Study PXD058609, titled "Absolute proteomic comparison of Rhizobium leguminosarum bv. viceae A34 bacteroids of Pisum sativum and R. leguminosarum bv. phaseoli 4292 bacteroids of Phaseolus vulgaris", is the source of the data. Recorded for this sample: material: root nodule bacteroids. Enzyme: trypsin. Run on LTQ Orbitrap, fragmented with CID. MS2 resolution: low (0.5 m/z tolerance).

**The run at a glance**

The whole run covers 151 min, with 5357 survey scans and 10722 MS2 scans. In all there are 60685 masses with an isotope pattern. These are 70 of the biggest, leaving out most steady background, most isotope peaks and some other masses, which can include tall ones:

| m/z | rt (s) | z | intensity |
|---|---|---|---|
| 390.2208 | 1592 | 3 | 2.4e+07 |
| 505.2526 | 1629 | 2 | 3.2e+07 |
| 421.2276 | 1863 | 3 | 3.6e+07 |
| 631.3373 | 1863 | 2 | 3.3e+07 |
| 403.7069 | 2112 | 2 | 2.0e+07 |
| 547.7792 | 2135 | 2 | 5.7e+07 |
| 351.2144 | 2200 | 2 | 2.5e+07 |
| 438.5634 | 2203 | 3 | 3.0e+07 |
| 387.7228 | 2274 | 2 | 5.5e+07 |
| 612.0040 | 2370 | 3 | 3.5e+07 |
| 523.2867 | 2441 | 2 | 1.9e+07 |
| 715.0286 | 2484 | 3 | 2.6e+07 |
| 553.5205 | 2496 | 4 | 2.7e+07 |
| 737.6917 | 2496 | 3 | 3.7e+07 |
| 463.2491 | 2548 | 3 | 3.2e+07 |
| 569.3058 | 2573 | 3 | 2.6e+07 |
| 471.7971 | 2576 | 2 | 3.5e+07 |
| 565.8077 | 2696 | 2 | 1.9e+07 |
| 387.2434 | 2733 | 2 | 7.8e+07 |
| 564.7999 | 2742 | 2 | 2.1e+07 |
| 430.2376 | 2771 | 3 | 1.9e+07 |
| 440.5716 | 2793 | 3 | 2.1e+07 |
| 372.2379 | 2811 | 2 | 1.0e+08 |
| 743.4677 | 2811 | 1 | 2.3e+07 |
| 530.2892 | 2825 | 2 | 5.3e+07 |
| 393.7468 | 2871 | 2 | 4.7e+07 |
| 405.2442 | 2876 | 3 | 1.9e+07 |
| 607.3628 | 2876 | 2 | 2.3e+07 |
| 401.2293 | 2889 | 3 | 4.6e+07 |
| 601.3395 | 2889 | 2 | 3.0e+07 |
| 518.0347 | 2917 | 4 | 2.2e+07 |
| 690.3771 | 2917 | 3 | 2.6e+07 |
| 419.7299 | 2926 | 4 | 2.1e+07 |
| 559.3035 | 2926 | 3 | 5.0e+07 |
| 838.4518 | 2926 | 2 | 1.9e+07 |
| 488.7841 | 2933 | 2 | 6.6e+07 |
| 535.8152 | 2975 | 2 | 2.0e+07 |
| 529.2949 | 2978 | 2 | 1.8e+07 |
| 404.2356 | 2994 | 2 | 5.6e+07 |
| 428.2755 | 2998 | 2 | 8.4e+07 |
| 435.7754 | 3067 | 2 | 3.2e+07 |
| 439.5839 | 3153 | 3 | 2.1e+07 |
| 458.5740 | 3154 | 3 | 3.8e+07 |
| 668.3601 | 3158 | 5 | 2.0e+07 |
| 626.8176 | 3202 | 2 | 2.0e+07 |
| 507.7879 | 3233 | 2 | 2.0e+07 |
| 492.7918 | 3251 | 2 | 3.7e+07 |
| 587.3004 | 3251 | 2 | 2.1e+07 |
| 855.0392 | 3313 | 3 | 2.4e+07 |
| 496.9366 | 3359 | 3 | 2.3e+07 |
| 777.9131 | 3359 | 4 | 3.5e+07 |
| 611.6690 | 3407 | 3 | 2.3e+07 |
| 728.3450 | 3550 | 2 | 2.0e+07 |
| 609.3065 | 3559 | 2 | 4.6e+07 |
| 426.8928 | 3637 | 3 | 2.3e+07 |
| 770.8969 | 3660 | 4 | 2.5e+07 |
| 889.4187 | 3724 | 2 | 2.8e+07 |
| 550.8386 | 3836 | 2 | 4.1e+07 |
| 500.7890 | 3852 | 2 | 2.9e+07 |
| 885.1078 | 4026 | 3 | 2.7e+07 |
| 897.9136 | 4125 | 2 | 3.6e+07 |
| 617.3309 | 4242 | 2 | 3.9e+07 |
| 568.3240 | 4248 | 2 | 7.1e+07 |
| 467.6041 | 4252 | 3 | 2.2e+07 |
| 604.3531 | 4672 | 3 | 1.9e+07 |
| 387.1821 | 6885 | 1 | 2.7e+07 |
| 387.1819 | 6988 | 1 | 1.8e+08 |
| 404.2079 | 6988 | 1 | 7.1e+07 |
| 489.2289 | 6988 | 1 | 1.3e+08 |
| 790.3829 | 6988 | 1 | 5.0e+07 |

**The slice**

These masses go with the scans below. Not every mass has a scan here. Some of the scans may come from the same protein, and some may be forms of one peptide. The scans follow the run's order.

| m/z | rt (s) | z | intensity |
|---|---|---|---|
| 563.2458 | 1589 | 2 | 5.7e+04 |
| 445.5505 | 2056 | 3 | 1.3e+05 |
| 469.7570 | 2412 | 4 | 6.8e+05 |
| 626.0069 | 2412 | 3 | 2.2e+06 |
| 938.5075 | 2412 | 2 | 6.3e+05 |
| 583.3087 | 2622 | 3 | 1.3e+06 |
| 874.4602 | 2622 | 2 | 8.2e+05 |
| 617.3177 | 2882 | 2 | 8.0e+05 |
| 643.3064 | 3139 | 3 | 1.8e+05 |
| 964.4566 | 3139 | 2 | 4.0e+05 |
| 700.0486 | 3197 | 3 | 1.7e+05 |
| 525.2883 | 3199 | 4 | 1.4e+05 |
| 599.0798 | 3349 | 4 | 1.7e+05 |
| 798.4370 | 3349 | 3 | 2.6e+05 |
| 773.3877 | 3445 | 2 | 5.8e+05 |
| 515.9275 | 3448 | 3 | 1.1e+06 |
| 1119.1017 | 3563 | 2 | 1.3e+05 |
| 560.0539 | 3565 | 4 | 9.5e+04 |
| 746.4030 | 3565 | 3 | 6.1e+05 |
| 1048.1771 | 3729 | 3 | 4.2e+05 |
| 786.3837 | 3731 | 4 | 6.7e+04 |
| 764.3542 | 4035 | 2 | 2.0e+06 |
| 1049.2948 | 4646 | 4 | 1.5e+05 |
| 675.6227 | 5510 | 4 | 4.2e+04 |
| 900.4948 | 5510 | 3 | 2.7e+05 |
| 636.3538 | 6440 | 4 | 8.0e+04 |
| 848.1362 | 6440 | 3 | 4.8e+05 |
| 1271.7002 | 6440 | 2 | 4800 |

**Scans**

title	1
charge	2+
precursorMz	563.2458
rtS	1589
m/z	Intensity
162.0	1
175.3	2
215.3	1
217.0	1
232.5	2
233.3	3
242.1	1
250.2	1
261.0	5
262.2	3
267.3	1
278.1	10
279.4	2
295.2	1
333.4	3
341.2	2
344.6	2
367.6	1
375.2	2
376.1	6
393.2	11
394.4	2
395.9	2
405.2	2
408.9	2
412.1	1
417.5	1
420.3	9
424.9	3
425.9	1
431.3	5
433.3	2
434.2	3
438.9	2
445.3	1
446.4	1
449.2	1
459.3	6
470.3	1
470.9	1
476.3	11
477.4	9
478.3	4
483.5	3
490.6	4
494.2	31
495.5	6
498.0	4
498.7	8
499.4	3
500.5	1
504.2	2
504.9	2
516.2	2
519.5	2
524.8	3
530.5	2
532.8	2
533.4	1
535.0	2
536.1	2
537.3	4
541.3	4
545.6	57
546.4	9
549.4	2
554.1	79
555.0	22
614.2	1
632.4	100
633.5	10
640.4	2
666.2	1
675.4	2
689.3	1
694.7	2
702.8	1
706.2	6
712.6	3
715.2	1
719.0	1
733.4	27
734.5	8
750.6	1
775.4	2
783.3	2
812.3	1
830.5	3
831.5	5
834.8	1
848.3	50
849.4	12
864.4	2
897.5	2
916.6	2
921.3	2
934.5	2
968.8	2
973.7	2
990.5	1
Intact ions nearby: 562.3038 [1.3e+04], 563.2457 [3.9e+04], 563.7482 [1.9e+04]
Ions assigned: y1 +R (175.3); y2 +S (262.2); y4 +SA (420.3); y6 +PD (632.4); y7 +T (733.4); y8 +D (848.3); y8++ (424.9); b2 +YN (278.1); b3 +D (393.2); b4 +T (494.2); b6 +PD (706.2); b8 +SA (864.4); y8-H2O (830.5); b3-NH3 (376.1); b4-H2O (476.3); p-H2O++ (554.1); y6 M+1 (633.5); y7 M+1 (734.5); y8 M+1 (849.4)
Peptide call: YNDTPDSASR 0.99
Source protein: 3-oxoacyl-[acyl-carrier-protein] synthase 1 (fabB, A0A6P0DEE7)

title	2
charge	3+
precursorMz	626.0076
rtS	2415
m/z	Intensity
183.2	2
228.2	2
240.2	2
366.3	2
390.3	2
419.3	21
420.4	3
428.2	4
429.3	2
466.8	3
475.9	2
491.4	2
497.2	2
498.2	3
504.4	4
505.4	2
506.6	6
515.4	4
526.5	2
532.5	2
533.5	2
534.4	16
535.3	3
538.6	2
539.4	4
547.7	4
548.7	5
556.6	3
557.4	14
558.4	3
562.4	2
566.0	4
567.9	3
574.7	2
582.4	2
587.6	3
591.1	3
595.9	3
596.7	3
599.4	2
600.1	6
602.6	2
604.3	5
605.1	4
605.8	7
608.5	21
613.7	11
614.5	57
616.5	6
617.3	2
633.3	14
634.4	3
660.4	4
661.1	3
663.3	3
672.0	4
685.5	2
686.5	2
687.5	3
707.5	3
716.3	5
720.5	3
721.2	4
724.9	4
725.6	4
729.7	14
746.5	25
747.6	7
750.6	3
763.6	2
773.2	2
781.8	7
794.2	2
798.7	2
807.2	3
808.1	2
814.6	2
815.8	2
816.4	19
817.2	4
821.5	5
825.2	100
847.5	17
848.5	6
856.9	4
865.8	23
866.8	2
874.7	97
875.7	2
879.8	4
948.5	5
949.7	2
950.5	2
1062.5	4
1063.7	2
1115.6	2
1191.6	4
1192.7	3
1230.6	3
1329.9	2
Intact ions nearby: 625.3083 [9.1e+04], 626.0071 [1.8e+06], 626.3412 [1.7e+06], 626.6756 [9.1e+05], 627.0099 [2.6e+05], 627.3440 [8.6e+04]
Ions assigned: y5 (419.3); y6 +D (534.4); y7 +V (633.3); y8 +I (746.5); y9 +T (847.5); y10 +T (948.5); y11 +N (1062.5); y12 +E (1191.6); y13++ +K (660.4); y16++ +SIE (825.2); y17++ +V (874.7); b2 +KV (228.2); b4 +SI (428.2); b5 +E (557.4); b6 +K (685.5); b10++ (566.0); b12++ +IV (672.0); b13++ +D (729.7); b11-H2O++ (613.7); y16-NH3++ or y16-H2O++ (816.4); b17++ or y17-H2O++ (865.8); y5 M+1 (420.4); y6 M+1 (535.3); b5 M+1 (558.4); y7 M+1 (634.4); y8 M+1 (747.6); y9 M+1 (848.5); y10 M+1 (949.7); y11 M+1 (1063.7); y12 M+1 (1192.7)
Peptide call: KVSIEKENTTIVDGSGAK 0.99
Source protein: Chaperonin GroEL 2 (groEL2, Q9L691)

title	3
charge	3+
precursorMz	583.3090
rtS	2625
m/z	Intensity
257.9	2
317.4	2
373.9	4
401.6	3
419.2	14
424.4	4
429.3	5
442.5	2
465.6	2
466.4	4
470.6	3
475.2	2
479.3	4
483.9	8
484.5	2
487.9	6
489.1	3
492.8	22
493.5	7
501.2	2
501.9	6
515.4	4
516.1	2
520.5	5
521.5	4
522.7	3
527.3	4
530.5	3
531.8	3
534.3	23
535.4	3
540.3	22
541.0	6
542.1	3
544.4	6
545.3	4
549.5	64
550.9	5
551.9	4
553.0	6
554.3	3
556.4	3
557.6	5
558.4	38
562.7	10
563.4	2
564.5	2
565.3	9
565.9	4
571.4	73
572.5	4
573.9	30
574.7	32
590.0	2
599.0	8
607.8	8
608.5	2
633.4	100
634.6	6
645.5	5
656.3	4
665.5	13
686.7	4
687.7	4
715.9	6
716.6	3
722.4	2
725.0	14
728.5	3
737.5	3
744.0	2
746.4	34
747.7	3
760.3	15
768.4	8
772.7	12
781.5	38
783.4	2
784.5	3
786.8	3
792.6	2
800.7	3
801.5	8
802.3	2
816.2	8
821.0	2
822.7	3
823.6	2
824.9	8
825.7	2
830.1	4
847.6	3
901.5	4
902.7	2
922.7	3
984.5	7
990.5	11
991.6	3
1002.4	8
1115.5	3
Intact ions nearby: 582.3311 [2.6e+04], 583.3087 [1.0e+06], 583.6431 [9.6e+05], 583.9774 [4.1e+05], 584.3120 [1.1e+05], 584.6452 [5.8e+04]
Compared with scan 2, this peptide measures about 128.10 Da lighter. Recurring here: scan 2's y5, y6, y7, y8, y9 and y16++. Moved by the same mass, divided by the ion's charge: scan 2's b5 to 429.3 (b4 here), b12++ to 607.8 (b11++ here), b13++ to 665.5 (b12++ here).
Ions assigned: y5 (419.2); y6 +D (534.3); y7 +V (633.4); y8 +I (746.4); y9 +T (847.6); y14++ (725.0); y15++ +I (781.5); y16++ +S (824.9); b4 (429.3); b8 (901.5); b10 +TI (1115.5); b10++ (558.4); b11++ +V (607.8); b12++ +D (665.5); y15-H2O++ (772.7); b5-NH3 (540.3); b9-H2O++ (492.8); b10-H2O++ (549.5); y6 M+1 (535.4); y7 M+1 (634.6); b8 M+1 (902.7)
Peptide call: VSIEKENTTIVDGSGAK 0.99
Source protein: Chaperonin GroEL 2 (groEL2, Q9L691)

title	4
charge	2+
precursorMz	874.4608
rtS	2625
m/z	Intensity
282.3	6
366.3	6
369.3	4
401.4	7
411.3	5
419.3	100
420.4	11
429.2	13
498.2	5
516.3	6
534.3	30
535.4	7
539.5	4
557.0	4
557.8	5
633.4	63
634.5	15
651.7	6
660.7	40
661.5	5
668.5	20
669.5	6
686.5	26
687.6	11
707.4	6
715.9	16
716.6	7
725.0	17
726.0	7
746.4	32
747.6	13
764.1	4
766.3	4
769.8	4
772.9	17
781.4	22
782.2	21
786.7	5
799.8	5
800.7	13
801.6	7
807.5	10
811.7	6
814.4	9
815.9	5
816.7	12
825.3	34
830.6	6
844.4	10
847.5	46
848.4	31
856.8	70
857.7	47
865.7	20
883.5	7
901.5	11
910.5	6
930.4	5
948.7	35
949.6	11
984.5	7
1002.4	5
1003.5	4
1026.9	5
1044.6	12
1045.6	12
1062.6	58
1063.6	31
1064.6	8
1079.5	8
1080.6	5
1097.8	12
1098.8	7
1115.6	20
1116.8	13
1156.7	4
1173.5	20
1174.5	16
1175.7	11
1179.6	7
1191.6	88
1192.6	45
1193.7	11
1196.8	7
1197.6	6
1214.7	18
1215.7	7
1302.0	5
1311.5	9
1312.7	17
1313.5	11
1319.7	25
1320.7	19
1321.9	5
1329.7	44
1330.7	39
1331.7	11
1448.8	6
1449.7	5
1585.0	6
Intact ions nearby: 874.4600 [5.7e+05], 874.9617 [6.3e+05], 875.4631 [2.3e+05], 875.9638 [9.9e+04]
Same neutral mass as scan 3, at another charge and at about the same time. Shared peaks include that scan's y5, y6, y7, y8, y9, y14++, y15++ and y16++.
Ions assigned: y5 (419.3); y6 +D (534.3); y7 +V (633.4); y8 +I (746.4); y9 +T (847.5); y10 +T (948.7); y11 +N (1062.6); y12 +E (1191.6); y13 +K (1319.7); y13++ (660.7); y14 +E (1448.8); y14++ (725.0); y15++ +I (781.4); y16++ +S (825.3); b4 (429.2); b6 +KE (686.5); b8 +NT (901.5); b10 +TI (1115.6); b11 +V (1214.7); b12 +D (1329.7); y6-H2O (516.3); y11-H2O (1044.6); y14-H2O++ (715.9); b3-H2O (282.3); b4-H2O (411.3); b5-H2O (539.5); b6-H2O (668.5); b8-H2O (883.5); b9-H2O (984.5); b11-H2O (1196.8); b12-NH3 (1312.7); p-H2O++ (865.7); y5 M+1 (420.4); y6 M+1 (535.4); y7 M+1 (634.5); b6 M+1 (687.6); y8 M+1 (747.6); y9 M+1 (848.4); y10 M+1 (949.6); y11 M+1 (1063.6); b10 M+1 (1116.8); y12 M+1 (1192.6); b11 M+1 (1215.7); b12-NH3 M+1 (1313.5); y13 M+1 (1320.7); b12 M+1 (1330.7); y14 M+1 (1449.7)
Peptide call: VSIEKENTTIVDGSGAK 0.99
Source protein: Chaperonin GroEL 2 (groEL2, Q9L691)

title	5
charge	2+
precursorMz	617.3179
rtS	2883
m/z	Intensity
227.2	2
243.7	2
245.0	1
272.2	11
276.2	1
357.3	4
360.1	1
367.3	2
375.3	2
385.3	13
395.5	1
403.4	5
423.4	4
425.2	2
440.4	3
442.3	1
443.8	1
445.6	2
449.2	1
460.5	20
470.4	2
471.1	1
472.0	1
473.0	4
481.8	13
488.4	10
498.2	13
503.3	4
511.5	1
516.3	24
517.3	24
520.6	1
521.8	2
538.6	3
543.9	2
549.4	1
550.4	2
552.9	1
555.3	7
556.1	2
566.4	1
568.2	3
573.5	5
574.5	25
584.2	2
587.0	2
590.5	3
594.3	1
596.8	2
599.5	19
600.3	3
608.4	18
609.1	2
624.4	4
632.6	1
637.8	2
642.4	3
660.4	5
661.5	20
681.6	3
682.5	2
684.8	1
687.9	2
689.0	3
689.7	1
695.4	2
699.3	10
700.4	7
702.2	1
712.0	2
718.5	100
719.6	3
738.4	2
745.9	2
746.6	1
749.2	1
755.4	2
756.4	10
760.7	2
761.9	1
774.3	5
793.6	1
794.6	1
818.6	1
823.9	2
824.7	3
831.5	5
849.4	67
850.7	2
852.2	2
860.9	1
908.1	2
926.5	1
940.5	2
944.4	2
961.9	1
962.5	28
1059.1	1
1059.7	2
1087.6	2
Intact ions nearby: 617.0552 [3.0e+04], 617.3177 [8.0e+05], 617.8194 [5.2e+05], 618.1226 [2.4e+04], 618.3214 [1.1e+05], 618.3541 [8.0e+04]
Ions assigned: y4 (460.5); y5 +G (517.3); y6 +G (574.5); y7 +S (661.5); y8 +G (718.5); y9 +M (849.4); y10 +I (962.5); y10++ (481.8); b3 +TGI (272.2); b4 +I (385.3); b5 +M (516.3); b6 +G (573.5); b7 +S (660.4); b9 +GG (774.3); y9-H2O (831.5); b5-H2O (498.2); b6-H2O (555.3); b7-H2O (642.4); b8-H2O (699.3); b9-H2O (756.4); a4 (357.3); a5 (488.4); p-H2O++ (608.4); b6-H2O M+1 (556.1); y8 M+1 (719.6)
Peptide call: TGIIMGSGGPSTR 0.99
Source protein: 3-oxoacyl-[acyl-carrier-protein] synthase 1 (fabB, A0A6P0DEE7)

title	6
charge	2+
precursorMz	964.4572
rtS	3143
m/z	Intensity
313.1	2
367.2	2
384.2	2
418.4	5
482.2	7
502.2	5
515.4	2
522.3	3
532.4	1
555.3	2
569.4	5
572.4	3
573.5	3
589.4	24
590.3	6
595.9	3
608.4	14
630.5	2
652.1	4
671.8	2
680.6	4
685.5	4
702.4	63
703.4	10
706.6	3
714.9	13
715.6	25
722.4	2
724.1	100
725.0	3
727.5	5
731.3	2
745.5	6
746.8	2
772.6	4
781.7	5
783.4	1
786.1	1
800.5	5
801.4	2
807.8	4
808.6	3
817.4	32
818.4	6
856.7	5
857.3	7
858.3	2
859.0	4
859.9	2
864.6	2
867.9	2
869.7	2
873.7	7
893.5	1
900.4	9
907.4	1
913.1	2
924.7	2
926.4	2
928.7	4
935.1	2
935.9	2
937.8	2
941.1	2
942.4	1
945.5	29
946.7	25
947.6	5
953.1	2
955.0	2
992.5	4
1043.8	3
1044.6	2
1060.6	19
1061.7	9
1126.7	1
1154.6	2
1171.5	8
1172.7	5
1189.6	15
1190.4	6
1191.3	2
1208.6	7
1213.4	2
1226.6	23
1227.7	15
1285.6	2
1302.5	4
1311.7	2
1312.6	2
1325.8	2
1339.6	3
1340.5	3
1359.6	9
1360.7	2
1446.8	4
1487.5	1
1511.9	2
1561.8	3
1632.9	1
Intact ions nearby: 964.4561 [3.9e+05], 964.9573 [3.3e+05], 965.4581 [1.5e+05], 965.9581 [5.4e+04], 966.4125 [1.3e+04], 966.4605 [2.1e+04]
Ions assigned: y5 (589.4); y6 +I (702.4); y7 +D (817.4); y8 +K (945.5); y9 +D (1060.6); y10 +E (1189.6); y12 +GL (1359.6); y13 +S (1446.8); y13++ (724.1); y14 +D (1561.8); b5 (482.2); b6 +S (569.4); b12 (1226.6); b13 +I (1339.6); y13-H2O++ (714.9); b7-H2O (608.4); b8-NH3 (722.4); b12-H2O (1208.6); a13 (1311.7); y5 M+1 (590.3); y6 M+1 (703.4); y7 M+1 (818.4); y9 M+1 (1061.7); b12 M+1 (1227.7); y12 M+1 (1360.7)
Peptide call: [-17.0265]-QAIADSGLEDKDIGNNER 0.99
Source protein: 3-oxoacyl-[acyl-carrier-protein] synthase 1 (fabB, A0A6P0DEE7)

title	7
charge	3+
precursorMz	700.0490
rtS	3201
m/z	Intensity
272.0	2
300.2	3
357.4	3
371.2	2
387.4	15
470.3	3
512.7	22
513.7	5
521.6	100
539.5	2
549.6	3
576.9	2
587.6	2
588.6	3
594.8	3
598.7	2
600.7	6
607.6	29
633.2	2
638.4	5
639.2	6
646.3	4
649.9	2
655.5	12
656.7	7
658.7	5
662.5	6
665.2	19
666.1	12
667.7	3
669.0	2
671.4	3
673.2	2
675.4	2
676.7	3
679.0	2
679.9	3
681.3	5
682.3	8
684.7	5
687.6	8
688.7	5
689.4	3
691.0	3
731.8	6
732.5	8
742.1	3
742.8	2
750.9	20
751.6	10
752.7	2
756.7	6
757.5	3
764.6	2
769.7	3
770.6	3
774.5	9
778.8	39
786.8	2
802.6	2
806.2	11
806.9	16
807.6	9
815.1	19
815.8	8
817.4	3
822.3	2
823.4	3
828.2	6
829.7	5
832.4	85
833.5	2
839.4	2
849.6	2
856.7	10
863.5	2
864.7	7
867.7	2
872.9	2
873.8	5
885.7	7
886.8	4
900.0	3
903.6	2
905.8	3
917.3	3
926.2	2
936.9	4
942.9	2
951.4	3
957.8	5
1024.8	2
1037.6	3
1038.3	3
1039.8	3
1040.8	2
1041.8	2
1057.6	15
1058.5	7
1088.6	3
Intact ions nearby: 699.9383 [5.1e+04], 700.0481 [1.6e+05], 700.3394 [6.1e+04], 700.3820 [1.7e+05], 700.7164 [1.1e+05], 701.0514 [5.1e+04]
Ions assigned: y3 +IVR (387.4); y9 (1041.8); y9++ (521.6); y11++ +GD (607.6); y12++ +N[+0.9840] (665.2); y14++ +TA (750.9); y15++ +K (815.1); b3 +ALD (300.2); b4 +A (371.2); b5 +V (470.3); b9 (885.7); b11 +GD (1057.6); b17++ (856.7); y15-H2O++ (806.2); b9 M+1 (886.8); b11 M+1 (1058.5)
Peptide call: ALDAVKTAN[+0.9840]GDQRVGVDIVR 0.95
Source protein: Chaperonin GroEL 2 (groEL2, Q9L691)

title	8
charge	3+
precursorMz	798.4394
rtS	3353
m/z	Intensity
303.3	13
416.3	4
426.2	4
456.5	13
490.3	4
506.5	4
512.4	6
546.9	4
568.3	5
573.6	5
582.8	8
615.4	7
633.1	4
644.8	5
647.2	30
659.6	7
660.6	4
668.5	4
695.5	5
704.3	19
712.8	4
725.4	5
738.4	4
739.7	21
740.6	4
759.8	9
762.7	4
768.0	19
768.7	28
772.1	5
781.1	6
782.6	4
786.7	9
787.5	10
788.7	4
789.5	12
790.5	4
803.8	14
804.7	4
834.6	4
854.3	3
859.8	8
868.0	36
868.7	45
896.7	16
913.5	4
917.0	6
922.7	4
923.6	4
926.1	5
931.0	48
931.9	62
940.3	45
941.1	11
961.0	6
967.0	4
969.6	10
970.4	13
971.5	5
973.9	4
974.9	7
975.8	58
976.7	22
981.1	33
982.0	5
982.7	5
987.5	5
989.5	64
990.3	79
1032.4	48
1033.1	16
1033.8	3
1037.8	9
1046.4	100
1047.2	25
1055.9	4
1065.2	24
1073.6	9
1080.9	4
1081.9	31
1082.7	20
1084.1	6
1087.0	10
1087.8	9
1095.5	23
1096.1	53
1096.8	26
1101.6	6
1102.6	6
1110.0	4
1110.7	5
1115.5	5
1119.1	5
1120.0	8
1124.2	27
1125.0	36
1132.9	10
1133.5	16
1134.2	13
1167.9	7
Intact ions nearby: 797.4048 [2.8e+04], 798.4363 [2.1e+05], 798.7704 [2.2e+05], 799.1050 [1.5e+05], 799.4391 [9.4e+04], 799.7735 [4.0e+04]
Ions assigned: y3 +VGK (303.3); y4 +I (416.3); y11 (987.5); y12 +N (1101.6); y16++ (772.1); y23++ (1119.1); b12++ (647.2); b13++ +N (704.3); b14++ +A (739.7); b15++ +G (768.0); b16++ +A (803.8); b17++ +E (868.0); b18++ +G (896.7); b19++ +S (940.3); b20++ +V (989.5); b21++ +I (1046.4); b22++ +V (1095.5); b23++ +G (1124.2); b19-H2O++ (931.0); y20++ or y11-H2O (969.6)
Peptide call: RAVEAPARQIAENAGAEGSVIVGK 0.99
Source protein: Chaperonin GroEL 2 (groEL2, Q9L691)

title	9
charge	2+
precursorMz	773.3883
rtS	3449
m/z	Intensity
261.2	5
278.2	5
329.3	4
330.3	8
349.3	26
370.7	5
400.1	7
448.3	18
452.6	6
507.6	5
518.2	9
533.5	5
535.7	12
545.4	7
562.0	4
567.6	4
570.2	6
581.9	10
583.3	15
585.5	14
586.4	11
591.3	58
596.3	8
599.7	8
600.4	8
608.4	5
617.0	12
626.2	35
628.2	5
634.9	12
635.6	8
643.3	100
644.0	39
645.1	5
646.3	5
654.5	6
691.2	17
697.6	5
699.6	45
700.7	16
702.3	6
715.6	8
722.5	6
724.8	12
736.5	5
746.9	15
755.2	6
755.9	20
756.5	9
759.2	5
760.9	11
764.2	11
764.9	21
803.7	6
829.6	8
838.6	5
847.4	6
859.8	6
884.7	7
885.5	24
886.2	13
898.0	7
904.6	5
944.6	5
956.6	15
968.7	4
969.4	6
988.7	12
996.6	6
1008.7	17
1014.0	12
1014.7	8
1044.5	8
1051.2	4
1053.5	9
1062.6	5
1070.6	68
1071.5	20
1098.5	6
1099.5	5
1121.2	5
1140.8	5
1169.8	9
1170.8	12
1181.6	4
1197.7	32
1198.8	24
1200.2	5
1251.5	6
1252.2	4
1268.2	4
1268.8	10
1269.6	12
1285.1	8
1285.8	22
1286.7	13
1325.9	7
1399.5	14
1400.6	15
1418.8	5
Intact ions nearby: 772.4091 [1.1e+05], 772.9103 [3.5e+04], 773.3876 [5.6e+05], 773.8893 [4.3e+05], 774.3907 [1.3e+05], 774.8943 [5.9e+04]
Ions assigned: y2 +MK (278.2); y3 +A (349.3); y4 +V (448.3); y5 +H (585.5); y6 +N (699.6); y7 +W (885.5); y8 +A (956.6); y9++ +G (507.6); y10 +G (1070.6); y12 +SQ (1285.8); y12++ (643.3); b5 (533.5); b8 +GAW (847.4); b10 +NH (1098.5); b11 +V (1197.7); b12 +A (1268.8); y9-NH3 (996.6); b3-H2O (330.3); b8-H2O (829.6); b9-NH3 (944.6); y6 M+1 (700.7); y10 M+1 (1071.5); b10 M+1 (1099.5); y12 M+1 (1286.7)
Peptide call: FLSQGGAWNHVAMK 0.99
Source protein: 3-oxoacyl-[acyl-carrier-protein] synthase 1 (fabB, A0A6P0DEE7)

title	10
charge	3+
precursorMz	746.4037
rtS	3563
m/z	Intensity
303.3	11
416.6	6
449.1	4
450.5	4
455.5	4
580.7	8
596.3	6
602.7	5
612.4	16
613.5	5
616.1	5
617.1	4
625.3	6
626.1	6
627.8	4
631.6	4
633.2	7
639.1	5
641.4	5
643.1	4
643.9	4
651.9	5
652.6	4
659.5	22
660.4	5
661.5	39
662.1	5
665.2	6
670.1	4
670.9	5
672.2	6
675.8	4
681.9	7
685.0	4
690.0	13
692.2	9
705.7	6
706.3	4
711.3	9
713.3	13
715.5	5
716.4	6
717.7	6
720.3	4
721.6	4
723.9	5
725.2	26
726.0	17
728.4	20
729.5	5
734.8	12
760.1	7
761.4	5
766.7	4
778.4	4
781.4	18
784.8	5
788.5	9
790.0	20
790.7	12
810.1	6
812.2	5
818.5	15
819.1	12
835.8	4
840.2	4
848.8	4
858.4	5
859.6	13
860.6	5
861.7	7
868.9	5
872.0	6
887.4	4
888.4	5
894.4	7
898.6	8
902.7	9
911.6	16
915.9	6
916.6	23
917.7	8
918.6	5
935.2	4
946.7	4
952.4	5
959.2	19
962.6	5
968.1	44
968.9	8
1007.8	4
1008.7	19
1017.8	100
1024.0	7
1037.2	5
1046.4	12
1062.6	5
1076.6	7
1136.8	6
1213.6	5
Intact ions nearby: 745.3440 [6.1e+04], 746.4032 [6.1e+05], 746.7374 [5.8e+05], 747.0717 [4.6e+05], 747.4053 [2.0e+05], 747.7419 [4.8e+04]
Against scan 8, this peptide measures about 156.11 Da lighter. Shared peaks include that scan's y3. Shifted by that mass, divided by the ion's charge: scan 8's b14++ to 661.5 (b13++ here), b17++ to 790.0 (b16++ here), b18++ to 818.5 (b17++ here), b20++ to 911.6 (b19++ here), b21++ to 968.1 (b20++ here).
Ions assigned: y3 +VGK (303.3); y7 (659.5); y8 +E (788.5); y9 +A (859.6); y10 +G (916.6); b10 (1007.8); b11 +E (1136.8); b13++ +NA (661.5); b16++ +GAE (790.0); b17++ +G (818.5); b19++ +SV (911.6); b20++ +I (968.1); b21++ +V (1017.8); b22++ +G (1046.4); b19-H2O++ (902.7); b20-H2O++ (959.2); b21-H2O++ (1008.7); b14++ or y21+++ (690.0); y7 M+1 (660.4); y9 M+1 (860.6); y10 M+1 (917.7)
Peptide call: AVEAPARQIAENAGAEGSVIVGK 0.99
Source protein: Chaperonin GroEL 2 (groEL2, Q9L691)

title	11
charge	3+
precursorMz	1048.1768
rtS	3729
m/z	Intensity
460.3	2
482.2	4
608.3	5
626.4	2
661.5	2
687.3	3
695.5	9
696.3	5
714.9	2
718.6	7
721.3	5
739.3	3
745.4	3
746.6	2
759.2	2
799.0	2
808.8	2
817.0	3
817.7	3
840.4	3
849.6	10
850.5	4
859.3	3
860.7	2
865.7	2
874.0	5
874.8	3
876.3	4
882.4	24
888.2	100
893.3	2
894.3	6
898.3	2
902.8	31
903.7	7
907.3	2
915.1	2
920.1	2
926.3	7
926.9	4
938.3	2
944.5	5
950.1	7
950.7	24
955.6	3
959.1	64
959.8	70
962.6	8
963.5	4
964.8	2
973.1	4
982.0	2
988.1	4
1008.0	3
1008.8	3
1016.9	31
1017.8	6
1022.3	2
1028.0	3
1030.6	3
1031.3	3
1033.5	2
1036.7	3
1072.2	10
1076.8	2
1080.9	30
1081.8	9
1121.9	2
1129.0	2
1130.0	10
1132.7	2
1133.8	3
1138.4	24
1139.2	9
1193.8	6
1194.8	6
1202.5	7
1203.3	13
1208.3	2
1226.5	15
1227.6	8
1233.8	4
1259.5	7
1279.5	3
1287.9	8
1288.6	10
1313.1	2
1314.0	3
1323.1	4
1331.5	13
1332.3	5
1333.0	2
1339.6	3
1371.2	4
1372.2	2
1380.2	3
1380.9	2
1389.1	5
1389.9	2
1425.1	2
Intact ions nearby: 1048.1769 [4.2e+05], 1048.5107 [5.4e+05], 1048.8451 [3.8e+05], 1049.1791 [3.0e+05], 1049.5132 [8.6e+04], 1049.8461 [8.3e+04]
Compared with scan 6, the neutral mass is about 1214.61 Da heavier. Shared peaks include that scan's b5, b12 and b13. Shifted by that mass, divided by the ion's charge: scan 6's y13++ to 1331.5 (y26++ here).
Ions assigned: y7 (661.5); y9 +MG (849.6); y10 +I (962.6); y12 +GI (1132.7); y13 +T (1233.8); y14++ +R (695.5); y16++ +NE (817.0); y17++ +N (874.0); y18++ +G (902.8); y19++ +I (959.1); y20++ +D (1016.9); y21++ +K (1080.9); y22++ +D (1138.4); y25++ +GLE (1287.9); y26++ +S (1331.5); y26+++ (888.2); b5 (482.2); b7 +SG (626.4); b8 +L (739.3); b12 (1226.5); b13 +I (1339.6); y10 M+1 (963.5); b12 M+1 (1227.6)
Peptide call: [-17.0265]-QAIADSGLEDKDIGNNERTGIIMGSGGPSTR 0.99
Source protein: 3-oxoacyl-[acyl-carrier-protein] synthase 1 (fabB, A0A6P0DEE7)

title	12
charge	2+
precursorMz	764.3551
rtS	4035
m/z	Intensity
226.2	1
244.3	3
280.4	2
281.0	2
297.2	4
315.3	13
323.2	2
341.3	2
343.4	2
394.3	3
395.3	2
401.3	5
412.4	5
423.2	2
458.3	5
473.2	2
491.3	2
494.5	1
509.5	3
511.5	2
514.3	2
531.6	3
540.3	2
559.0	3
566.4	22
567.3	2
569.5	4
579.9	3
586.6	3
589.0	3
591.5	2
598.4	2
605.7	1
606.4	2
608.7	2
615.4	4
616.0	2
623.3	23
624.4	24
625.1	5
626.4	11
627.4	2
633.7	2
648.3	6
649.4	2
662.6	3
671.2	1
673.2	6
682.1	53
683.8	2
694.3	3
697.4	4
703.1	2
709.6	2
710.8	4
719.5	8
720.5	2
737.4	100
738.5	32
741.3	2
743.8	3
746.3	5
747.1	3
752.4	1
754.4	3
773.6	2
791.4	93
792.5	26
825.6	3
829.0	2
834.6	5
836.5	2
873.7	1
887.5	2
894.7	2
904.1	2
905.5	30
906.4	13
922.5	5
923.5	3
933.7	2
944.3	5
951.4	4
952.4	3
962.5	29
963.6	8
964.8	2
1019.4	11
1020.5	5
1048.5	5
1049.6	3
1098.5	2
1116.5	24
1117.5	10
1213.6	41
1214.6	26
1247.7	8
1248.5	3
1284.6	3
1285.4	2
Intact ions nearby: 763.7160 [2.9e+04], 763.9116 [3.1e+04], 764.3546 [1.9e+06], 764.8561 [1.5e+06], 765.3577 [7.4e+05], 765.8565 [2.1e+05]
Ions assigned: y5 (566.4); y6 +G (623.3); y7 +A (694.3); y8 +P (791.4); y9 +M (922.5); y10 +P (1019.4); y11 +P (1116.5); y12 +P (1213.6); y13 +A (1284.6); b2 +KD (244.3); b3 +A (315.3); b4 +P (412.4); b5 +P (509.5); b6 +P (606.4); b7 +M (737.4); b8 +P (834.6); b9 +A (905.5); b10 +G (962.5); b13 +PGM (1247.7); b13++ (624.4); b14++ +D (682.1); b3-H2O (297.2); b5-H2O (491.3); b7-H2O (719.5); b9-H2O (887.5); y5 M+1 (567.3); b7 M+1 (738.5); y8 M+1 (792.5); b9 M+1 (906.4); y9 M+1 (923.5); b10 M+1 (963.6); y10 M+1 (1020.5); y11 M+1 (1117.5); y12 M+1 (1214.6); b13 M+1 (1248.5); y13 M+1 (1285.4)
Peptide call: KDAPPPMPAGPGMDF 0.99
Source protein: Chaperonin GroEL 2 (groEL2, Q9L691)

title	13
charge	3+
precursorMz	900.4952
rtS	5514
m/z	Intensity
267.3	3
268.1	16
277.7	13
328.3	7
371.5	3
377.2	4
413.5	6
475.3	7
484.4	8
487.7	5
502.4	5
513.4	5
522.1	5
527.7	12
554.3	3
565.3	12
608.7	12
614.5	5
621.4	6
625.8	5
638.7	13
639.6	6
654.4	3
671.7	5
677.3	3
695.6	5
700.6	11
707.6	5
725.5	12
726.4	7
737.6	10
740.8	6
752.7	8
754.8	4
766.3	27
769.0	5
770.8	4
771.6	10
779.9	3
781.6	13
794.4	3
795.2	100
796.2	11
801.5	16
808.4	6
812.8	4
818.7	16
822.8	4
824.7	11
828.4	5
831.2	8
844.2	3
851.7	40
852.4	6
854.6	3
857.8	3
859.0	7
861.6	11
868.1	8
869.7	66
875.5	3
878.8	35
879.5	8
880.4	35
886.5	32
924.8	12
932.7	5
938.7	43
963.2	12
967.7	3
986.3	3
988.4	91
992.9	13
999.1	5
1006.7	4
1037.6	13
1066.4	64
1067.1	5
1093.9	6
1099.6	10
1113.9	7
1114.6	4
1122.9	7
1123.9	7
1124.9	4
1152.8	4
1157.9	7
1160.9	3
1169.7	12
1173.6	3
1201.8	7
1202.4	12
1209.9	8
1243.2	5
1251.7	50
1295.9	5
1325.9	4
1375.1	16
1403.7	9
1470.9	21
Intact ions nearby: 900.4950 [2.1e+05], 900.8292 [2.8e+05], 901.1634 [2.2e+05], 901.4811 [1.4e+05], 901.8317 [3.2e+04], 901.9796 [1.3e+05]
Ions assigned: y4 (502.4); y14++ (766.3); y15++ +G (795.2); y16++ +I (851.7); y18++ +SS (938.7); y19++ +V (988.4); y20++ +V (1037.6); y21++ +G (1066.4); y24++ +TGL (1201.8); y24+++ (801.5); b8 (725.5); b9 +V (824.7); b23++ (1099.6); b8 M+1 (726.4)
Peptide call: VVVTGLGVVSSIGNDAAEVTESLRQAK 0.99
Source protein: 3-oxoacyl-[acyl-carrier-protein] synthase 1 (fabB, A0A6P0DEE7)

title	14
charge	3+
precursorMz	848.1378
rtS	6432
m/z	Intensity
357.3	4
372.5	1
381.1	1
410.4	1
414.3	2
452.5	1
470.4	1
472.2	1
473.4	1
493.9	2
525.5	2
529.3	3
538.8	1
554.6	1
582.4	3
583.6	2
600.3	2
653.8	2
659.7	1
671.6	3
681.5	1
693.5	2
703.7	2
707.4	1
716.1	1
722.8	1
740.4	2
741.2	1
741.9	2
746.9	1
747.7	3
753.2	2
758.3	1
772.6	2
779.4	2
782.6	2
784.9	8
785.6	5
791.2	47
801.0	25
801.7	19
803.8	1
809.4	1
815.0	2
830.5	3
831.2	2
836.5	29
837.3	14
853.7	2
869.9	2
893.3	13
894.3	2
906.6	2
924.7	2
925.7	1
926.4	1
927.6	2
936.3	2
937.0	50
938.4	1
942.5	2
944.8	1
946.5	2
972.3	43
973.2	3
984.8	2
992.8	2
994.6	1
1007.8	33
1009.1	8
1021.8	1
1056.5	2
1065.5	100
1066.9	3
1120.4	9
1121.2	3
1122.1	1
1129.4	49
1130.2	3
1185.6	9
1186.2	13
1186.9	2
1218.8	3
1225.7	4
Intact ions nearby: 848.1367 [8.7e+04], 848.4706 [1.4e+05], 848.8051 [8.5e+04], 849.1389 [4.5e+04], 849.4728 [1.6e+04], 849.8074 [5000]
Ions assigned: y11 (1218.8); y14++ +LLV (772.6); y15++ +G (801.0); y16++ +A (836.5); y17++ +I (893.3); y18++ +S (937.0); y19++ +A (972.3); y20++ +A (1007.8); y21++ +D (1065.5); y22++ +Q (1129.4); y23++ +L (1185.6); y23+++ (791.2); b4 (414.3); b5 +D (529.3); b6 +A (600.3); b7 +A (671.6); b13 (1225.7); y22-H2O++ (1120.4); b6-H2O (582.4); b10-H2O (924.7); b10-H2O M+1 (925.7)
Peptide call: TALQDAASIAGLLVTTEAMIAEKPK 0.99
Source protein: Chaperonin GroEL 2 (groEL2, Q9L691)

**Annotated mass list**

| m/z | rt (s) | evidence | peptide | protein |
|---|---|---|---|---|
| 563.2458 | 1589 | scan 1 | YNDTPDSASR | fabB |
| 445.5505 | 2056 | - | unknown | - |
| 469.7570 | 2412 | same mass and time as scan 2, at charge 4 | KVSIEKENTTIVDGSGAK | groEL2 |
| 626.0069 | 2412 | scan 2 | KVSIEKENTTIVDGSGAK | groEL2 |
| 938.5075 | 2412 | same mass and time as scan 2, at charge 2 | KVSIEKENTTIVDGSGAK | groEL2 |
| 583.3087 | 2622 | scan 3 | VSIEKENTTIVDGSGAK | groEL2 |
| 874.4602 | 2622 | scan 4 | VSIEKENTTIVDGSGAK | groEL2 |
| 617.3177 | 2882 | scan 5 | TGIIMGSGGPSTR | fabB |
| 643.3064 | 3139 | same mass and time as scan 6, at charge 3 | [-17.0265]-QAIADSGLEDKDIGNNER | fabB |
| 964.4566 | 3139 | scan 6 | [-17.0265]-QAIADSGLEDKDIGNNER | fabB |
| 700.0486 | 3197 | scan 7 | ALDAVKTAN[+0.9840]GDQRVGVDIVR | groEL2 |
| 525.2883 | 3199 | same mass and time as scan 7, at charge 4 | ALDAVKTAN[+0.9840]GDQRVGVDIVR | groEL2 |
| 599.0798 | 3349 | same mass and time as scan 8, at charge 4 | RAVEAPARQIAENAGAEGSVIVGK | groEL2 |
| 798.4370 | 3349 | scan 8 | RAVEAPARQIAENAGAEGSVIVGK | groEL2 |
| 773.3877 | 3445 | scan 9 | FLSQGGAWNHVAMK | fabB |
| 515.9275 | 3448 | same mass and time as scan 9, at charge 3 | FLSQGGAWNHVAMK | fabB |
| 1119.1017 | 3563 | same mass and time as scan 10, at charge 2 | AVEAPARQIAENAGAEGSVIVGK | groEL2 |
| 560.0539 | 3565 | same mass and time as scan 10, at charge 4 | AVEAPARQIAENAGAEGSVIVGK | groEL2 |
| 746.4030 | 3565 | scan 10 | AVEAPARQIAENAGAEGSVIVGK | groEL2 |
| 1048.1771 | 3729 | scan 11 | [-17.0265]-QAIADSGLEDKDIGNNERTGIIMGSGGPSTR | fabB |
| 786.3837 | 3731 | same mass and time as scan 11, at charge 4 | [-17.0265]-QAIADSGLEDKDIGNNERTGIIMGSGGPSTR | fabB |
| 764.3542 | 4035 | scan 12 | KDAPPPMPAGPGMDF | groEL2 |
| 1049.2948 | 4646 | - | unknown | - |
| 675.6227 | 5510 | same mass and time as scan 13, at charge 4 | VVVTGLGVVSSIGNDAAEVTESLRQAK | fabB |
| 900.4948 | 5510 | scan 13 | VVVTGLGVVSSIGNDAAEVTESLRQAK | fabB |
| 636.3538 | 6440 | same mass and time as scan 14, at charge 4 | TALQDAASIAGLLVTTEAMIAEKPK | groEL2 |
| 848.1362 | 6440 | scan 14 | TALQDAASIAGLLVTTEAMIAEKPK | groEL2 |
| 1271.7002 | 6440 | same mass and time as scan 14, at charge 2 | TALQDAASIAGLLVTTEAMIAEKPK | groEL2 |

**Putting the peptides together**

- Scans 1, 5, 6, 9, 11 and 13: 6 peptides of 3-oxoacyl-[acyl-carrier-protein] synthase 1 (fabB, A0A6P0DEE7). These scans cover residues 4-30, 70-114 and 214-223 of its 411 residues.
- Scans 2, 3, 4, 7, 8, 10, 12 and 14: 7 peptides of Chaperonin GroEL 2 (groEL2, Q9L691). These scans cover residues 322-339, 425-468 and 503-542 of its 542 residues.